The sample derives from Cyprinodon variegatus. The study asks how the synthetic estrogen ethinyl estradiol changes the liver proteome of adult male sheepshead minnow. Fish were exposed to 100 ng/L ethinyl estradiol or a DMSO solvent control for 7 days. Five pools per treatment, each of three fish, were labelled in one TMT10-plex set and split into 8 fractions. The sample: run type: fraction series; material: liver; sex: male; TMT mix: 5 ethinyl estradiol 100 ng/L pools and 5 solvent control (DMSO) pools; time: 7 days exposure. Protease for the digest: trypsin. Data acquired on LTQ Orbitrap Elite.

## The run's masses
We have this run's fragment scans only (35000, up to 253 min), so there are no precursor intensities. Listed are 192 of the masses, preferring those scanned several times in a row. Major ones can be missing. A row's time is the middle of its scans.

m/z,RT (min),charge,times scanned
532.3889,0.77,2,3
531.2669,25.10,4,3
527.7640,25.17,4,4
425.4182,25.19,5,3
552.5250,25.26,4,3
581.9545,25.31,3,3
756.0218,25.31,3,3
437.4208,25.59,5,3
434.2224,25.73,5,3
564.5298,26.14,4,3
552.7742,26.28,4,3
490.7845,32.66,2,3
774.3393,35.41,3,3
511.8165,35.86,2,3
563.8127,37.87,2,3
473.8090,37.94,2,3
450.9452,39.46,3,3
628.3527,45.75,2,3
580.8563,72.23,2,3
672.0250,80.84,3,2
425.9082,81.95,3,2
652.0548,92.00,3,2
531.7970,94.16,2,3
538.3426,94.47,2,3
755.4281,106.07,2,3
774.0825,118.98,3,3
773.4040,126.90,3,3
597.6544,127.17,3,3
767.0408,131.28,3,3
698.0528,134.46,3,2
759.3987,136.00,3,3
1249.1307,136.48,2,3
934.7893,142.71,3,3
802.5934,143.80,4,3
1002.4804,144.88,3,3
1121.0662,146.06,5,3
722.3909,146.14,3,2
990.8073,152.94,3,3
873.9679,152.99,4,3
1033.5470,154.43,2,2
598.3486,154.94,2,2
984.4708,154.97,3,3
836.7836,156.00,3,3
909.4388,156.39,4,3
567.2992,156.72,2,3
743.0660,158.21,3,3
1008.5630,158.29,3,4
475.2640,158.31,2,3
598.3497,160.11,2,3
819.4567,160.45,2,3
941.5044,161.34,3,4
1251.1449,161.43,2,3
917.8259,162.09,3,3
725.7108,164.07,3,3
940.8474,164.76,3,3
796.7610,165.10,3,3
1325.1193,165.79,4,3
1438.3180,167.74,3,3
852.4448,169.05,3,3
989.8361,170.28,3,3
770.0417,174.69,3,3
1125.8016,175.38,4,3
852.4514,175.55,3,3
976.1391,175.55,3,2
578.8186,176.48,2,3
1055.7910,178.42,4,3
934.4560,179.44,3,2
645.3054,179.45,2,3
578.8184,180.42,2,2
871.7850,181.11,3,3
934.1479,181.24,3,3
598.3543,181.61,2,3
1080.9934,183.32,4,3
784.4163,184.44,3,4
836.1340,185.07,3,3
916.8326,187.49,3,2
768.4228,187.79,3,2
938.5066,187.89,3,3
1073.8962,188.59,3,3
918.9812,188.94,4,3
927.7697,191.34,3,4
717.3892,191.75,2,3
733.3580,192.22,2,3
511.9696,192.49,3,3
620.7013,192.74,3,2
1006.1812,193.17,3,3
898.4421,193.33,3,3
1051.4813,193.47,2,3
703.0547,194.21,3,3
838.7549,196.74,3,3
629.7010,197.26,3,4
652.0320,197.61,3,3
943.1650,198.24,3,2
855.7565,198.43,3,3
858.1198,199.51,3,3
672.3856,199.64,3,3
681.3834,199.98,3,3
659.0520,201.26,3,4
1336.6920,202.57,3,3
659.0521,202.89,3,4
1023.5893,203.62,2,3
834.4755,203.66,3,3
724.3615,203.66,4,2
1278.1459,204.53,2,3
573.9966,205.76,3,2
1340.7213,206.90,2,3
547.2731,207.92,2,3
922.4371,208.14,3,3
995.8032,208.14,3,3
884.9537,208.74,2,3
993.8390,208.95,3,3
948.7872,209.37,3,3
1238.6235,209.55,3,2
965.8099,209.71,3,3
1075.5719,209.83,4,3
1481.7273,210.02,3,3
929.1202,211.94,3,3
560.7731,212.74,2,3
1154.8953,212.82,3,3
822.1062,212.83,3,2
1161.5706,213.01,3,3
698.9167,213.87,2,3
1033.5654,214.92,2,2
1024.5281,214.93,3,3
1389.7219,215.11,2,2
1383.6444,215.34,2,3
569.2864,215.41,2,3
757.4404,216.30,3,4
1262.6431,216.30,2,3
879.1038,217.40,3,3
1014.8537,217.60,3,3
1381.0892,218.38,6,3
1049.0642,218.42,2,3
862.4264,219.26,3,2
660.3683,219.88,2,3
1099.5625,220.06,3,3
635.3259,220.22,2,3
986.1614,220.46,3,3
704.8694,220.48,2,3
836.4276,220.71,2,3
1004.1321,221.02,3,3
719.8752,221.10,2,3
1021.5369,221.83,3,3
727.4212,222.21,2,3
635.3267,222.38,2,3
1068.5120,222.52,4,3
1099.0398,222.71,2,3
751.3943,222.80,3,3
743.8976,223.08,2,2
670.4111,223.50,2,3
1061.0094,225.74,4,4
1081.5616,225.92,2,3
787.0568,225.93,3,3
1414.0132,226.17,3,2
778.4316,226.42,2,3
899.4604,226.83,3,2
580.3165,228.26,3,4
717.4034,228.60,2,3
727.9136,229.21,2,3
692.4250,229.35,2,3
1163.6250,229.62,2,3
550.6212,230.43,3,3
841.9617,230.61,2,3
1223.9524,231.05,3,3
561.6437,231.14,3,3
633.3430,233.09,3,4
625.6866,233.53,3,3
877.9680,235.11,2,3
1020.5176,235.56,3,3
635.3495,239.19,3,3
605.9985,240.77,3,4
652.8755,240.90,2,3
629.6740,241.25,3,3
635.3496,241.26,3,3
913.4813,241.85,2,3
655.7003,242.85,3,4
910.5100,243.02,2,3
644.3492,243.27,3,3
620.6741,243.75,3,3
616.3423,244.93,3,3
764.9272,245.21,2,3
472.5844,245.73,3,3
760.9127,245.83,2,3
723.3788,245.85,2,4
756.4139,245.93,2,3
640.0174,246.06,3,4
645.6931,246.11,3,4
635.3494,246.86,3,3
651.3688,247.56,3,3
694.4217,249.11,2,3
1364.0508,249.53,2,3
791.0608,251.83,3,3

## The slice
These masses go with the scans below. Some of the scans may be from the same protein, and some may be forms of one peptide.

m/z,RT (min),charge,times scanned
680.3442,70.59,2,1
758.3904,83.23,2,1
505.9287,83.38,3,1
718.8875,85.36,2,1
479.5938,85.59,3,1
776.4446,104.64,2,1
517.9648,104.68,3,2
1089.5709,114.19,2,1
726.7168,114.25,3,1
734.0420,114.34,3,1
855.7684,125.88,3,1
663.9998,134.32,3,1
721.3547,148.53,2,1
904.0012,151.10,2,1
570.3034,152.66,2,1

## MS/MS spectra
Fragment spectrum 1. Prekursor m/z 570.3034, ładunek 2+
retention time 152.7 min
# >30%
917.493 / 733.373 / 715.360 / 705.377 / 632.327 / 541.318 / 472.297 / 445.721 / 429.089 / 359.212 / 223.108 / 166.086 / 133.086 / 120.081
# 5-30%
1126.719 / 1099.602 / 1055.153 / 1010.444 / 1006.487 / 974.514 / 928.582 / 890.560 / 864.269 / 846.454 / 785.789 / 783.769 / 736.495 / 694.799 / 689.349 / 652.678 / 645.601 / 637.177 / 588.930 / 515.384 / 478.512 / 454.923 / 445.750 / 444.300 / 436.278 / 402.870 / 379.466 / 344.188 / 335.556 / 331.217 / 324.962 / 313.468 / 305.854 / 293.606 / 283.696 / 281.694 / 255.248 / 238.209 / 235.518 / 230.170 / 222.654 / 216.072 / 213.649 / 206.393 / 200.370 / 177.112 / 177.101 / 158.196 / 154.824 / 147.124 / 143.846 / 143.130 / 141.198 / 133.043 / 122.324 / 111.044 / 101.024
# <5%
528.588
What each peak is: 166.09 [y1 +F], 223.11 [y2 +G], 359.21 [b1 +[TMT6plex]-E], 472.30 [b2 +I], 632.33 [b3 +C[Carbamidomethyl]], 733.37 [b4 +T], 846.45 [b5 +L], 917.49 [b6 +A], 974.51 [b7 +G], 715.36 [b4-H2O], 331.22 [a1], 444.30 [a2], 705.38 [a4], 120.08 [imm F], 133.04 [imm C(cam)], 230.17 [tag ion]
Suggested sequence: [TMT6plex]-EIC[Carbamidomethyl]TLAGF [almost certain]

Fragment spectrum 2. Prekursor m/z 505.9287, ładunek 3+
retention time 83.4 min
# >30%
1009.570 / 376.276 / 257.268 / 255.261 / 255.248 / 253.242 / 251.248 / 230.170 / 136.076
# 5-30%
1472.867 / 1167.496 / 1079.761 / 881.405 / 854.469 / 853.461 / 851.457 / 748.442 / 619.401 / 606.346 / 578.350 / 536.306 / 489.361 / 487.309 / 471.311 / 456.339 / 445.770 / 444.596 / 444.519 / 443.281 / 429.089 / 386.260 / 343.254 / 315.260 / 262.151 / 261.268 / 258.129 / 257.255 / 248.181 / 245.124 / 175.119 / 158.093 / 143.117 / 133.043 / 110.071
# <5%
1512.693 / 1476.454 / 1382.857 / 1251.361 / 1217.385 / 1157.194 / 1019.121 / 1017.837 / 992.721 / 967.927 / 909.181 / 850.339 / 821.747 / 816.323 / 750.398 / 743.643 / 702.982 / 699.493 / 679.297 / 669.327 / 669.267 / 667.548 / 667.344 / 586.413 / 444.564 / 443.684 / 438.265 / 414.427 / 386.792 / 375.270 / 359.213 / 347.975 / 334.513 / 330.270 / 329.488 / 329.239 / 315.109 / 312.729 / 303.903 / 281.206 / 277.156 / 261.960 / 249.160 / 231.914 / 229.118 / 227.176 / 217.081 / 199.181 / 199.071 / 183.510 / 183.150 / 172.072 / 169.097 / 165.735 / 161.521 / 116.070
What each peak is: 376.28 [y1 +K[TMT6plex]], 536.31 [y2 +C[Carbamidomethyl]], 750.40 [y4 +DV], 329.24 [b1 +[TMT6plex]-V], 386.26 [b2 +G], 443.28 [b3 +G], 606.35 [b4 +Y], 881.41 [b6 +C[Carbamidomethyl]D], 578.35 [a4], 133.04 [imm C(cam)], 136.08 [imm Y], 230.17 [tag ion]
Suggested sequence: [TMT6plex]-VGGYC[Carbamidomethyl]DVC[Carbamidomethyl]K[TMT6plex] [highly likely]

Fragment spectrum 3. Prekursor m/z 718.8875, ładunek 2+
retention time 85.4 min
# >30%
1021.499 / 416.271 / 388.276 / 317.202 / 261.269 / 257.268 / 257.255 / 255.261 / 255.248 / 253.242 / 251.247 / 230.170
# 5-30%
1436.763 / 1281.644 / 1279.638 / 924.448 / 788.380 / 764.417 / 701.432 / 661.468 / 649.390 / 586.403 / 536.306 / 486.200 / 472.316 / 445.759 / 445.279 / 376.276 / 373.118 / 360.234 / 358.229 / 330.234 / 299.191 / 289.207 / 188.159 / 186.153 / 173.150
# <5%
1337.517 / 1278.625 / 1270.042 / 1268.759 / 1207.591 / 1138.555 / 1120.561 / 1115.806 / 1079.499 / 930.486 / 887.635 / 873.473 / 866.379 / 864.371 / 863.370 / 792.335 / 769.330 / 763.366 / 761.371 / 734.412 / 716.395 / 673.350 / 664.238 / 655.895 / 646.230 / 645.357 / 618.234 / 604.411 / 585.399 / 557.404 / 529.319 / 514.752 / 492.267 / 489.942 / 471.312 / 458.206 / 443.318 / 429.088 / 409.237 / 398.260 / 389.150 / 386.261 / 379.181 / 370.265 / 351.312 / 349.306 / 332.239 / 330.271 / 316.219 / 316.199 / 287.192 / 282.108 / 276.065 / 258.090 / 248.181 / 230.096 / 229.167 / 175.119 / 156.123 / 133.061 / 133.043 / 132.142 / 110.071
What each peak is: 376.28 [y1 +K[TMT6plex]], 536.31 [y2 +C[Carbamidomethyl]], 649.39 [y3 +L], 764.42 [y4 +D], 924.45 [y5 +C[Carbamidomethyl]], 1021.50 [y6 +P], 1120.56 [y7 +V], 317.20 [b1 +[TMT6plex]-S], 416.27 [b2 +V], 673.35 [b4 +PC[Carbamidomethyl]], 788.38 [b5 +D], 398.26 [b2-H2O], 289.21 [a1], 388.28 [a2], 645.36 [a4], 1436.76 [precursor], 373.12 [int. PC[Carbamidomethyl]D], 389.15 [int. C[Carbamidomethyl]DL], 486.20 [int. PC[Carbamidomethyl]DL], 646.23 [int. PC[Carbamidomethyl]DLC[Carbamidomethyl]], 133.04 [imm C(cam)], 230.17 [tag ion]
Suggested sequence: [TMT6plex]-SVPC[Carbamidomethyl]DLC[Carbamidomethyl]K[TMT6plex] [almost certain]

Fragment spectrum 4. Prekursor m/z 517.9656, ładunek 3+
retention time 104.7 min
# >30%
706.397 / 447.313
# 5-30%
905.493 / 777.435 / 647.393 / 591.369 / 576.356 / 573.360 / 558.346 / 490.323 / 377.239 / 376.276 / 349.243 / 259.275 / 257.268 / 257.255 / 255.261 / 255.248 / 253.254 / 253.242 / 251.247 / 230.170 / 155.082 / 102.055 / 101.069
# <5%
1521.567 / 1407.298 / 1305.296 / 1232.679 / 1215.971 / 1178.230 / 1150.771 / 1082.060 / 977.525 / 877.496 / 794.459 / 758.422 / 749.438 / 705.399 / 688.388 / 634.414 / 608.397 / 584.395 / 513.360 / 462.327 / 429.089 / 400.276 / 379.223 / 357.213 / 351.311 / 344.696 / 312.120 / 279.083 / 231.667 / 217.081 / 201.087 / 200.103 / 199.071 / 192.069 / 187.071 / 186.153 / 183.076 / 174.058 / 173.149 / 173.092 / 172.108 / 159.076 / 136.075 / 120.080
What each peak is: 376.28 [y1 +K[TMT6plex]], 447.31 [y2 +A], 576.36 [y3 +E], 647.39 [y4 +A], 377.24 [b1 +[TMT6plex]-F], 490.32 [b2 +L], 591.37 [b3 +T], 706.40 [b4 +D], 777.44 [b5 +A], 905.49 [b6 +Q], 558.35 [y3-H2O], 758.42 [y5-NH3], 379.22 [y5-H2O++], 573.36 [b3-H2O], 688.39 [b4-H2O], 349.24 [a1], 462.33 [a2], 749.44 [a5], 877.50 [a6], 159.08 [int. DA-CO], 172.11 [int. AQ-CO], 173.09 [int. AE-CO], 183.08 [int. AE-H2O], 187.07 [int. DA], 199.07 [int. TD-H2O], 200.10 [int. AQ], 201.09 [int. AE], 217.08 [int. TD], 101.07 [imm Q], 102.06 [imm E], 120.08 [imm F], 230.17 [tag ion]
Suggested sequence: [TMT6plex]-FLTDAQAEAK[TMT6plex] [almost certain]

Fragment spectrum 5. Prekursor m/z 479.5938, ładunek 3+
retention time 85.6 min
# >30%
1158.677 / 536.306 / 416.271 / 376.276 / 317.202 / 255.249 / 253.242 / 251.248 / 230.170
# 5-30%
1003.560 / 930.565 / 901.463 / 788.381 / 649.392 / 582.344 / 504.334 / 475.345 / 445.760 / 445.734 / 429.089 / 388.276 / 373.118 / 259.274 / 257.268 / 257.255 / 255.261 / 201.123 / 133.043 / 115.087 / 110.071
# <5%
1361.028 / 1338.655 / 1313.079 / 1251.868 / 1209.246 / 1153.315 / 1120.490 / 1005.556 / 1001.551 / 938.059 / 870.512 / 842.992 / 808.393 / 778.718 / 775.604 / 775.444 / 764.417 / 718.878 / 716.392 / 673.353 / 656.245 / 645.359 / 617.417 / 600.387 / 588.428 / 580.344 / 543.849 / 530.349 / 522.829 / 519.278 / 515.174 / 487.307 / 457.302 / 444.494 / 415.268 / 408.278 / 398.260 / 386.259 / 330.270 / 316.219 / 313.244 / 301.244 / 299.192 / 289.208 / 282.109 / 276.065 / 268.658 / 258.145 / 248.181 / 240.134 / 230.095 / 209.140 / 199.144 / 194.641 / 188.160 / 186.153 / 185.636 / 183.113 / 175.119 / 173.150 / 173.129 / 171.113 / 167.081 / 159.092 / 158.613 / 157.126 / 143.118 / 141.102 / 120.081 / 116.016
The same neutral mass as scan 3, at another charge and at about the same time. Recurring here: that scan's b1, b2, b4, b5, y1, y2, y3 and y4.
What each peak is: 376.28 [y1 +K[TMT6plex]], 536.31 [y2 +C[Carbamidomethyl]], 268.66 [y2++], 649.39 [y3 +L], 764.42 [y4 +D], 317.20 [b1 +[TMT6plex]-S], 416.27 [b2 +V], 673.35 [b4 +PC[Carbamidomethyl]], 788.38 [b5 +D], 901.46 [b6 +L], 519.28 [y2-NH3], 398.26 [b2-H2O], 289.21 [a1], 388.28 [a2], 645.36 [a4], 373.12 [int. PC[Carbamidomethyl]D], 133.04 [imm C(cam)], 230.17 [tag ion]
Suggested sequence: [TMT6plex]-SVPC[Carbamidomethyl]DLC[Carbamidomethyl]K[TMT6plex] [almost certain]

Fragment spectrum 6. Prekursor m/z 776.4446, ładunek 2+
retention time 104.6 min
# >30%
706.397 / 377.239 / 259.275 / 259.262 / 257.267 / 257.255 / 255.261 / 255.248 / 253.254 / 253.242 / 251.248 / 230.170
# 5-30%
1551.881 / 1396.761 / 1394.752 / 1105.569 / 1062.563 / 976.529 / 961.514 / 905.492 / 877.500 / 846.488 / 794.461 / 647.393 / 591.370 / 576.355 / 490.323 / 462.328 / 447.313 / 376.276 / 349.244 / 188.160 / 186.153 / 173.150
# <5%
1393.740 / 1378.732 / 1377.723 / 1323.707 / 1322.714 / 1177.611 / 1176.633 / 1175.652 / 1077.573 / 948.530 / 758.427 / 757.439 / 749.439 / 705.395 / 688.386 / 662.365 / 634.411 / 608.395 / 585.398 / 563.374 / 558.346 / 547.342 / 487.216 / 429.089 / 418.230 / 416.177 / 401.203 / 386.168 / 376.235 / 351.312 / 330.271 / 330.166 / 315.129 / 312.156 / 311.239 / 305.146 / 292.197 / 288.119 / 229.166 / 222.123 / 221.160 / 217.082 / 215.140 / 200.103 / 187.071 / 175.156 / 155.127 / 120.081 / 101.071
Same neutral mass as scan 4, in a different charge state and at about the same time. The peaks in common include scan 4's b2, b3, b4, b6, y1, y2, y3 and y4.
What each peak is: 376.28 [y1 +K[TMT6plex]], 447.31 [y2 +A], 576.36 [y3 +E], 647.39 [y4 +A], 846.49 [y6 +AQ], 961.51 [y7 +D], 1062.56 [y8 +T], 1175.65 [y9 +L], 377.24 [b1 +[TMT6plex]-F], 490.32 [b2 +L], 591.37 [b3 +T], 706.40 [b4 +D], 905.49 [b6 +AQ], 976.53 [b7 +A], 1105.57 [b8 +E], 558.35 [y3-H2O], 757.44 [y5-H2O], 758.43 [y5-NH3], 688.39 [b4-H2O], 349.24 [a1], 462.33 [a2], 563.37 [a3], 877.50 [a6], 948.53 [a7], 1077.57 [a8], 1551.88 [precursor], 288.12 [int. TDA], 312.16 [int. LTD-H2O], 315.13 [int. DAQ], 330.17 [int. LTD], 386.17 [int. DAQA], 401.20 [int. LTDA], 416.18 [int. TDAQ], 101.07 [imm Q], 120.08 [imm F], 230.17 [tag ion]
Suggested sequence: [TMT6plex]-FLTDAQAEAK[TMT6plex] [almost certain]

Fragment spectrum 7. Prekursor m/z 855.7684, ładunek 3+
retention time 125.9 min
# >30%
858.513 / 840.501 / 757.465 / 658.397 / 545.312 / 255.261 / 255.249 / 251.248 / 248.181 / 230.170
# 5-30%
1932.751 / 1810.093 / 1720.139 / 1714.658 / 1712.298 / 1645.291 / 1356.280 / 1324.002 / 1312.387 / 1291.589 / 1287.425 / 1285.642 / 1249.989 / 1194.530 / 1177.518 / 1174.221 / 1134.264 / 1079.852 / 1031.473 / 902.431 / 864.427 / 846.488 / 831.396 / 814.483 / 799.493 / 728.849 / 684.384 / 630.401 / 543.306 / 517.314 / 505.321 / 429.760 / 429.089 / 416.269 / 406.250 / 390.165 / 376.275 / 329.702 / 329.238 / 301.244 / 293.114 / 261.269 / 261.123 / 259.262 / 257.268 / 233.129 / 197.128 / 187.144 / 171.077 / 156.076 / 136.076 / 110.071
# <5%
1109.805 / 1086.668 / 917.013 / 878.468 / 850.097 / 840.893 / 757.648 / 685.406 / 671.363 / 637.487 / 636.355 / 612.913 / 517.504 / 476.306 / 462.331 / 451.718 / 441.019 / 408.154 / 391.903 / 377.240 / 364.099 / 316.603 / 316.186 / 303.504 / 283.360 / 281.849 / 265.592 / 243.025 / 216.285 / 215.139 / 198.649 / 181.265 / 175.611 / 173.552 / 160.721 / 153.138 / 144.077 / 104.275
What each peak is: no ion series assigned
Suggested sequence: no reliable match

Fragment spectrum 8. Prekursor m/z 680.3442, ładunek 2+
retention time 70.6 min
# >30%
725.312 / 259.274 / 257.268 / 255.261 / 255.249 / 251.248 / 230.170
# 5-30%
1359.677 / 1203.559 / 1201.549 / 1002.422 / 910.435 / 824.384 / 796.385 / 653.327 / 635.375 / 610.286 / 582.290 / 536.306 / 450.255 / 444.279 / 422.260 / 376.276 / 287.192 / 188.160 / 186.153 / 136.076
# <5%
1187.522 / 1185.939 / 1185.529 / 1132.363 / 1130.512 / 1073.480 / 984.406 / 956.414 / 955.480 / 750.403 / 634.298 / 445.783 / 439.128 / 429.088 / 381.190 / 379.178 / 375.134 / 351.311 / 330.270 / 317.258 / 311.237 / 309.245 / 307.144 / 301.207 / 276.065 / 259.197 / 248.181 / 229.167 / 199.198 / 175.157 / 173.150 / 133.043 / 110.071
Relative to scan 2, this peptide measures about 156.09 Da lighter. The peaks in common include that scan's y1, y2 and y4. Shifted by that mass: that scan's b3 to 287.19 (b1 here), b4 to 450.26 (b2 here), b6 to 725.31 (b4 here).
What each peak is: 376.28 [y1 +K[TMT6plex]], 536.31 [y2 +C[Carbamidomethyl]], 635.38 [y3 +V], 750.40 [y4 +D], 910.44 [y5 +C[Carbamidomethyl]], 287.19 [b1 +[TMT6plex]-G], 450.26 [b2 +Y], 610.29 [b3 +C[Carbamidomethyl]], 725.31 [b4 +D], 824.38 [b5 +V], 984.41 [b6 +C[Carbamidomethyl]], 259.20 [a1], 422.26 [a2], 582.29 [a3], 796.39 [a5], 956.41 [a6], 1359.68 [precursor], 375.13 [int. C[Carbamidomethyl]DV], 439.13 [int. YC[Carbamidomethyl]D], 133.04 [imm C(cam)], 136.08 [imm Y], 230.17 [tag ion]
Suggested sequence: [TMT6plex]-GYC[Carbamidomethyl]DVC[Carbamidomethyl]K[TMT6plex] [almost certain]

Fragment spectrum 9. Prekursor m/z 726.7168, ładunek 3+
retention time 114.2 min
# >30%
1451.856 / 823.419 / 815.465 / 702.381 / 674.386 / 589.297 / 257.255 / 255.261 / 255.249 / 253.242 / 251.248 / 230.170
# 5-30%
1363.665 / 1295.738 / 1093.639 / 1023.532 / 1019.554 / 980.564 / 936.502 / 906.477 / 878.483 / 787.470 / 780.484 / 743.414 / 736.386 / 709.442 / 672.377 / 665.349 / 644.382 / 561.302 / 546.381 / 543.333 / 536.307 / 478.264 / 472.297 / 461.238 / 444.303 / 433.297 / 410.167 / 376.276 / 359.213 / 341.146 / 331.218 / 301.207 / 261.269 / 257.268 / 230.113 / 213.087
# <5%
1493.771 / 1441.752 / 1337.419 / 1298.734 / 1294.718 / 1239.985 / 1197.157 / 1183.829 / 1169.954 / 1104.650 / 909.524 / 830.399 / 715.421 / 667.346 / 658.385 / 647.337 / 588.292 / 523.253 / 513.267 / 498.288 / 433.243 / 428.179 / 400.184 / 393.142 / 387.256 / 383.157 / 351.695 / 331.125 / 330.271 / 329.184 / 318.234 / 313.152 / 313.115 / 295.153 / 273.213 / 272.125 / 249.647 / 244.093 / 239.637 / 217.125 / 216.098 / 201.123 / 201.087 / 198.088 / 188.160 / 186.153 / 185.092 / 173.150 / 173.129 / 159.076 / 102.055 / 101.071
What each peak is: 376.28 [y1 +K[TMT6plex]], 536.31 [y2 +C[Carbamidomethyl]], 665.35 [y3 +E], 736.39 [y4 +A], 823.42 [y5 +S], 936.50 [y6 +L], 1023.53 [y7 +S], 1363.67 [y10 +PDQ], 301.21 [b1 +[TMT6plex]-A], 461.24 [b2 +C[Carbamidomethyl]], 589.30 [b3 +Q], 702.38 [b4 +L], 815.47 [b5 +I], 647.34 [y3-H2O], 273.21 [a1], 433.24 [a2], 561.30 [a3], 674.39 [a4], 787.47 [a5], 313.12 [int. DQS-H2O], 329.18 [int. QSL], 331.13 [int. DQS], 341.15 [int. PDQ], 428.18 [int. PDQS], 101.07 [imm Q], 102.06 [imm E], 230.17 [tag ion]
Suggested sequence: [TMT6plex]-AC[Carbamidomethyl]QLIPDQSLSAEC[Carbamidomethyl]K[TMT6plex] [almost certain]
Probably mixed in: [TMT6plex]-EIAEAYLGK[TMT6plex], 2+, precursor 726.43. Ions: 433.30 [y2], 472.30 [b2], 543.33 [b3], 546.38 [y3], 672.38 [b4], 709.44 [y4], 743.41 [b5], 780.48 [y5], 906.48 [b6], 909.52 [y6], 980.56 [y7], 1019.55 [b7], 1093.64 [y8]

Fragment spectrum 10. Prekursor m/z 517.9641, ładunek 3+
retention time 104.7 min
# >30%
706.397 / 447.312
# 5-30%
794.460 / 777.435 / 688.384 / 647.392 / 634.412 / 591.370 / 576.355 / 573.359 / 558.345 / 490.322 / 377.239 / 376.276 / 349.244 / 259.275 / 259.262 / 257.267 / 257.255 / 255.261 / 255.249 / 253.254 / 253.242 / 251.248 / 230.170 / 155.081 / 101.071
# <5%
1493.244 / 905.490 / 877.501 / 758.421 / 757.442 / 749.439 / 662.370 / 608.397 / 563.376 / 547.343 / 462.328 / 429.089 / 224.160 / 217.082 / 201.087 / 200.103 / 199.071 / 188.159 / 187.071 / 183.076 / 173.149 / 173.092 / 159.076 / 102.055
Same neutral mass as scan 6, in a different charge state and at about the same time. The peaks in common include scan 6's b2, b3, b4, b6, y1, y2, y3 and y4.
What each peak is: 376.28 [y1 +K[TMT6plex]], 447.31 [y2 +A], 224.16 [y2++], 576.36 [y3 +E], 647.39 [y4 +A], 377.24 [b1 +[TMT6plex]-F], 490.32 [b2 +L], 591.37 [b3 +T], 706.40 [b4 +D], 777.44 [b5 +A], 905.49 [b6 +Q], 558.35 [y3-H2O], 757.44 [y5-H2O], 758.42 [y5-NH3], 573.36 [b3-H2O], 688.38 [b4-H2O], 349.24 [a1], 462.33 [a2], 563.38 [a3], 749.44 [a5], 877.50 [a6], 159.08 [int. DA-CO], 173.09 [int. AE-CO], 183.08 [int. AE-H2O], 187.07 [int. DA], 199.07 [int. TD-H2O], 200.10 [int. AQ], 201.09 [int. AE], 217.08 [int. TD], 101.07 [imm Q], 102.06 [imm E], 230.17 [tag ion]
Suggested sequence: [TMT6plex]-FLTDAQAEAK[TMT6plex] [almost certain]

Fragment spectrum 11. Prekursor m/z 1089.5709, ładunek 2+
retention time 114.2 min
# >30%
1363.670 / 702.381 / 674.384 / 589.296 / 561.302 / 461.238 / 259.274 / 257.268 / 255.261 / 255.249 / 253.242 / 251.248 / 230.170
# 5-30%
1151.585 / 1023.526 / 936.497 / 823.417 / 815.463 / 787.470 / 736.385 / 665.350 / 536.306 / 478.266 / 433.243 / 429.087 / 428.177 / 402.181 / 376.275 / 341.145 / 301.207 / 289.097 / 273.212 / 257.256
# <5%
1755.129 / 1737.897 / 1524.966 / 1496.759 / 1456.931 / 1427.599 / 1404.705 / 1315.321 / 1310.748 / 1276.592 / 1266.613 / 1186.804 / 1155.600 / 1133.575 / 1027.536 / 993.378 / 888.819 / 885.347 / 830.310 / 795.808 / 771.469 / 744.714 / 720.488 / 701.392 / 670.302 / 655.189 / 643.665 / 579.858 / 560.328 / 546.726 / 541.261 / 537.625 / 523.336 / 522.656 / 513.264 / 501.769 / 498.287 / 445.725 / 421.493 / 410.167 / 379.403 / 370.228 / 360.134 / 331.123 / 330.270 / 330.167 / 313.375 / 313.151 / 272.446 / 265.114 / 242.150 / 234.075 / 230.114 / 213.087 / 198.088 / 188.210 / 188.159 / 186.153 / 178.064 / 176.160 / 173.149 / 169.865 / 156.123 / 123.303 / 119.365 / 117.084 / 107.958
Same neutral mass as scan 9, at another charge and at about the same time. The peaks in common include scan 9's y1, y2, y3, y4, y5, y6, y7 and y10.
What each peak is: 376.28 [y1 +K[TMT6plex]], 536.31 [y2 +C[Carbamidomethyl]], 665.35 [y3 +E], 736.39 [y4 +A], 823.42 [y5 +S], 936.50 [y6 +L], 1023.53 [y7 +S], 1151.59 [y8 +Q], 1266.61 [y9 +D], 1363.67 [y10 +P], 301.21 [b1 +[TMT6plex]-A], 461.24 [b2 +C[Carbamidomethyl]], 589.30 [b3 +Q], 702.38 [b4 +L], 815.46 [b5 +I], 1027.54 [b7 +PD], 1155.60 [b8 +Q], 1133.58 [y8-H2O], 1496.76 [b12-NH3], 273.21 [a1], 433.24 [a2], 561.30 [a3], 674.38 [a4], 787.47 [a5], 213.09 [int. PD], 242.15 [int. QL], 289.10 [int. C[Carbamidomethyl]Q], 331.12 [int. DQS], 341.15 [int. PDQ], 402.18 [int. C[Carbamidomethyl]QL], 428.18 [int. PDQS], 541.26 [int. PDQSL], 230.17 [tag ion]
Suggested sequence: [TMT6plex]-AC[Carbamidomethyl]QLIPDQSLSAEC[Carbamidomethyl]K[TMT6plex] [almost certain]

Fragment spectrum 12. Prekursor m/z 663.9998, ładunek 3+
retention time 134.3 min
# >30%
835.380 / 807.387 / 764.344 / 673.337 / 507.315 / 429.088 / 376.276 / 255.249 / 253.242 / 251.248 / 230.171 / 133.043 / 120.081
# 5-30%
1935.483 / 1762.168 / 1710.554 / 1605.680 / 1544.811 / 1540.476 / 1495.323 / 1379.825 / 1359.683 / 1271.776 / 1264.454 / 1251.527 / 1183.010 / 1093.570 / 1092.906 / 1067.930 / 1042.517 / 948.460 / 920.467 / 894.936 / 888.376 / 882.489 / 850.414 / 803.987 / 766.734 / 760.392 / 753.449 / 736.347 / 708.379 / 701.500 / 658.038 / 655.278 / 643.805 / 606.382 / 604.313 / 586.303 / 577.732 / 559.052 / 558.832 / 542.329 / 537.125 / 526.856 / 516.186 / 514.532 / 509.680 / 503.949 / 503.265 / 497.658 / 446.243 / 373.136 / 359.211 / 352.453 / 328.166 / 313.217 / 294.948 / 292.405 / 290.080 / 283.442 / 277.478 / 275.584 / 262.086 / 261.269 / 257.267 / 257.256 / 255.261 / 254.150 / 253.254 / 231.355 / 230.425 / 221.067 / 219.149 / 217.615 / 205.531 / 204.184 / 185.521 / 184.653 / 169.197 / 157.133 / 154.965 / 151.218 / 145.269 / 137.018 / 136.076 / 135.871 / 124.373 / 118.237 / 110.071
What each peak is: 376.28 [y1 +K[TMT6plex]], 507.32 [y2 +M], 606.38 [y3 +V], 753.45 [y4 +F], 882.49 [y5 +E], 1042.52 [y6 +C[Carbamidomethyl]], 359.21 [b1 +[TMT6plex]-E], 446.24 [b2 +S], 503.27 [b3 +G], 604.31 [b4 +T], 764.34 [b5 +C[Carbamidomethyl]], 835.38 [b6 +A], 948.46 [b7 +I], 807.39 [y12-H2O++], 586.30 [b4-H2O], 736.35 [a5], 920.47 [a7], 120.08 [imm F], 133.04 [imm C(cam)], 230.17 [tag ion]
Suggested sequence: [TMT6plex]-ESGTC[Carbamidomethyl]AIC[Carbamidomethyl]EFVMK[TMT6plex] [almost certain]

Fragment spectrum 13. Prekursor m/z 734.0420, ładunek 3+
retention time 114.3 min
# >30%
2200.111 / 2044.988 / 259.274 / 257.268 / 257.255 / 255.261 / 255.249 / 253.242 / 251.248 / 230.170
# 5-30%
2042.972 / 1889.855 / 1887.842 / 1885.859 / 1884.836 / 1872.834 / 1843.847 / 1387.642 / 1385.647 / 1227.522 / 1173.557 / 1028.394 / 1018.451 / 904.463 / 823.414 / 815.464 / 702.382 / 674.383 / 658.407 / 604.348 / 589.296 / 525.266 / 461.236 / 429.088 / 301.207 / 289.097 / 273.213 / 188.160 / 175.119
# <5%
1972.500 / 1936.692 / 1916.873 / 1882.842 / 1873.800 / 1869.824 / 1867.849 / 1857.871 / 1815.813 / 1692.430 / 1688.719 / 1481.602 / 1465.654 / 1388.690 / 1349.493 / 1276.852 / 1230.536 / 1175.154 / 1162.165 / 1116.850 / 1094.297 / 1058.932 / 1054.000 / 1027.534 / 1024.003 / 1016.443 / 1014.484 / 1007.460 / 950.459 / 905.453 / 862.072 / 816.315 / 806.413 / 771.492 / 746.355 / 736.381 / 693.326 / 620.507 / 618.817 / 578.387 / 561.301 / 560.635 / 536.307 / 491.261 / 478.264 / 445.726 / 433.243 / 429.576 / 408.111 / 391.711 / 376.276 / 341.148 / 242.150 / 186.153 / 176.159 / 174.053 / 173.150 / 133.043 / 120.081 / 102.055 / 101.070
What each peak is: no ion series assigned
Suggested sequence: unknown

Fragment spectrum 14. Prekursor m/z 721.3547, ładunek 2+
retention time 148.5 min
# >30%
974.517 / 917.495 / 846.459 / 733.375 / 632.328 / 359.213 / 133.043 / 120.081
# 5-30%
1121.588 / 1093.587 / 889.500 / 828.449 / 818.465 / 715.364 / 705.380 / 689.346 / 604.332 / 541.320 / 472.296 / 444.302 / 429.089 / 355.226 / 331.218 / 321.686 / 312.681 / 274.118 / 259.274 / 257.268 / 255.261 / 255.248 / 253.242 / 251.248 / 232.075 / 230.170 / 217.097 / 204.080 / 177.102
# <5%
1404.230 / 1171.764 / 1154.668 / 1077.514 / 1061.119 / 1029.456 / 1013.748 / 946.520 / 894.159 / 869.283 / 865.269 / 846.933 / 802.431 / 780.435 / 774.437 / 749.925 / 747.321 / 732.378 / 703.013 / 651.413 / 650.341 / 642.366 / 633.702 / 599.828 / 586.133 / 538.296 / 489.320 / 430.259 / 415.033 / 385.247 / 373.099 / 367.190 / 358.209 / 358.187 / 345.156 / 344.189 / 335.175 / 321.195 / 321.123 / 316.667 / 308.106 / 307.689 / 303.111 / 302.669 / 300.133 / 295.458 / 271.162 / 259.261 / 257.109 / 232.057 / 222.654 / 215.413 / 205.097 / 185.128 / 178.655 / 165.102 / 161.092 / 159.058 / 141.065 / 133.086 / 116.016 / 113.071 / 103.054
Against scan 1, this peptide measures about 302.10 Da heavier. Shared peaks include that scan's b1, b2, b3, b4, b5, b6 and b7.
What each peak is: 161.09 [y2 +AA], 321.12 [y3 +C[Carbamidomethyl]], 359.21 [b1 +[TMT6plex]-E], 472.30 [b2 +I], 632.33 [b3 +C[Carbamidomethyl]], 733.38 [b4 +T], 846.46 [b5 +L], 917.50 [b6 +A], 974.52 [b7 +G], 1121.59 [b8 +F], 303.11 [y3-H2O], 715.36 [b4-H2O], 828.45 [b5-H2O], 331.22 [a1], 444.30 [a2], 604.33 [a3], 705.38 [a4], 818.47 [a5], 889.50 [a6], 946.52 [a7], 1093.59 [a8], 177.10 [int. GF-CO], 185.13 [int. LA], 204.08 [int. C[Carbamidomethyl]A-CO], 205.10 [int. GF], 232.08 [int. C[Carbamidomethyl]A], 308.11 [int. FC[Carbamidomethyl]], 120.08 [imm F], 133.04 [imm C(cam)], 230.17 [tag ion]
Suggested sequence: [TMT6plex]-EIC[Carbamidomethyl]TLAGFC[Carbamidomethyl]AA [almost certain]

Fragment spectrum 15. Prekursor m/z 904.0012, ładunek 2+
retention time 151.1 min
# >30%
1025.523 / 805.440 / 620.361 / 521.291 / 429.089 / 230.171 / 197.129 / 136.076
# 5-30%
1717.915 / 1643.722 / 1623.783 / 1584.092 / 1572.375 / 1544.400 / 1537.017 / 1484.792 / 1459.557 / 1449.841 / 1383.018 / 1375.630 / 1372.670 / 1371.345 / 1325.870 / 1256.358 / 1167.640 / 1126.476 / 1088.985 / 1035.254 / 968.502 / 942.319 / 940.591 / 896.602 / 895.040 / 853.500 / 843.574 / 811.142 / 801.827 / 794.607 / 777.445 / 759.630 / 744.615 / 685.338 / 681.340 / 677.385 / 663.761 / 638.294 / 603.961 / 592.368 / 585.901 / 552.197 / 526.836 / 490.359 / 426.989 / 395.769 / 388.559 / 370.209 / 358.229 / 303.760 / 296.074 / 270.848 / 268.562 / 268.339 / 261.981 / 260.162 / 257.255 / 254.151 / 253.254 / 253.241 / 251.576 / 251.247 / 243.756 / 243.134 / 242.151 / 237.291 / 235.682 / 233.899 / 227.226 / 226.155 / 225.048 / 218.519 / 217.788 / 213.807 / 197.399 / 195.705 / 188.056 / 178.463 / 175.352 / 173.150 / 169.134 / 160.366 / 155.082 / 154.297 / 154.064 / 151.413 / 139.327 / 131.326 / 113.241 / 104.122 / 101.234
What each peak is: 260.16 [y2 +QL], 358.23 [b1 +[TMT6plex]-Q], 521.29 [b2 +Y], 620.36 [b3 +V], 677.39 [b4 +G], 805.44 [b5 +Q], 968.50 [b6 +Y], 1025.52 [b7 +G], 242.15 [y2-H2O], 243.13 [y2-NH3], 370.21 [y3-H2O], 592.37 [a3], 777.45 [a5], 254.15 [int. GPV], 136.08 [imm Y], 230.17 [tag ion]
Suggested sequence: [TMT6plex]-QYVGQYGPVVVQQL [almost certain]

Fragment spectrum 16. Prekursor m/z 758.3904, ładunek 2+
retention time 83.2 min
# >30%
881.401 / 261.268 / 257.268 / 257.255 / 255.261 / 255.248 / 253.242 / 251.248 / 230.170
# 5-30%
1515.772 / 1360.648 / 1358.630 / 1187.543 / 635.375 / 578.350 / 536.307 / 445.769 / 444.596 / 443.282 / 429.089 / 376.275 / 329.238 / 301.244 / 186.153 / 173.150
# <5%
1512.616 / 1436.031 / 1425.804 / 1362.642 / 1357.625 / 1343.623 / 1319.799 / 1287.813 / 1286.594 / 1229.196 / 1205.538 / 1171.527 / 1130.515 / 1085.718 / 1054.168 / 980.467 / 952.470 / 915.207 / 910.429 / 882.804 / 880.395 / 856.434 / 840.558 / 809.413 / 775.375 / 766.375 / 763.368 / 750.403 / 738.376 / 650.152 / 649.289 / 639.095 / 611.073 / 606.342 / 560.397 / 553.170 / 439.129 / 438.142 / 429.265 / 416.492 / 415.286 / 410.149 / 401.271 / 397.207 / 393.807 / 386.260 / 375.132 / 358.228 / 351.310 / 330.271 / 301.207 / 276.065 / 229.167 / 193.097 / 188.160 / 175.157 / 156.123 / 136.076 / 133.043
The same neutral mass as scan 2, in a different charge state and at about the same time. The peaks in common include that scan's b1, b2, b3, b4, b6, y1, y2 and y4.
What each peak is: 376.28 [y1 +K[TMT6plex]], 536.31 [y2 +C[Carbamidomethyl]], 635.38 [y3 +V], 750.40 [y4 +D], 910.43 [y5 +C[Carbamidomethyl]], 1130.52 [y7 +GY], 1187.54 [y8 +G], 329.24 [b1 +[TMT6plex]-V], 386.26 [b2 +G], 443.28 [b3 +G], 606.34 [b4 +Y], 766.38 [b5 +C[Carbamidomethyl]], 881.40 [b6 +D], 980.47 [b7 +V], 301.24 [a1], 415.29 [a3], 578.35 [a4], 738.38 [a5], 952.47 [a7], 1515.77 [precursor], 133.04 [imm C(cam)], 136.08 [imm Y], 230.17 [tag ion]
Suggested sequence: [TMT6plex]-VGGYC[Carbamidomethyl]DVC[Carbamidomethyl]K[TMT6plex] [almost certain]

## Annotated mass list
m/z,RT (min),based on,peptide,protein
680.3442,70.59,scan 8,[TMT6plex]-GYC[Carbamidomethyl]DVC[Carbamidomethyl]K[TMT6plex],Prosaposin (A0A3Q2CDA2)
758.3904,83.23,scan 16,[TMT6plex]-VGGYC[Carbamidomethyl]DVC[Carbamidomethyl]K[TMT6plex],Prosaposin (A0A3Q2CDA2)
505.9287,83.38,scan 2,[TMT6plex]-VGGYC[Carbamidomethyl]DVC[Carbamidomethyl]K[TMT6plex],Prosaposin (A0A3Q2CDA2)
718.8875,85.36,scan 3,[TMT6plex]-SVPC[Carbamidomethyl]DLC[Carbamidomethyl]K[TMT6plex],Prosaposin (A0A3Q2CDA2)
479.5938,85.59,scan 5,[TMT6plex]-SVPC[Carbamidomethyl]DLC[Carbamidomethyl]K[TMT6plex],Prosaposin (A0A3Q2CDA2)
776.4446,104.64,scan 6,[TMT6plex]-FLTDAQAEAK[TMT6plex],Prosaposin (A0A3Q2CDA2)
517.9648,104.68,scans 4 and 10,[TMT6plex]-FLTDAQAEAK[TMT6plex],Prosaposin (A0A3Q2CDA2)
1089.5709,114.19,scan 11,[TMT6plex]-AC[Carbamidomethyl]QLIPDQSLSAEC[Carbamidomethyl]K[TMT6plex],Prosaposin (A0A3Q2CDA2)
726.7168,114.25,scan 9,[TMT6plex]-AC[Carbamidomethyl]QLIPDQSLSAEC[Carbamidomethyl]K[TMT6plex],Prosaposin (A0A3Q2CDA2)
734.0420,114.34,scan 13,not assigned,-
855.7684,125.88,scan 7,not assigned,-
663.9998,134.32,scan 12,[TMT6plex]-ESGTC[Carbamidomethyl]AIC[Carbamidomethyl]EFVMK[TMT6plex],Prosaposin (A0A3Q2CDA2)
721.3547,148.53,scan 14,[TMT6plex]-EIC[Carbamidomethyl]TLAGFC[Carbamidomethyl]AA,Prosaposin (A0A3Q2CDA2)
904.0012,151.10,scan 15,[TMT6plex]-QYVGQYGPVVVQQL,Prosaposin (A0A3Q2CDA2)
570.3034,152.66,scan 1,[TMT6plex]-EIC[Carbamidomethyl]TLAGF,Prosaposin (A0A3Q2CDA2)

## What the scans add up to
- Scans 1, 2, 3, 4, 5, 6, 8, 9, 10, 11, 12, 14, 15 and 16: 9 peptides of Prosaposin (A0A3Q2CDA2). These scans cover residues 58-65, 91-105, 207-216, 246-259, 268-278, 323-335 and 418-426 of its 537 residues.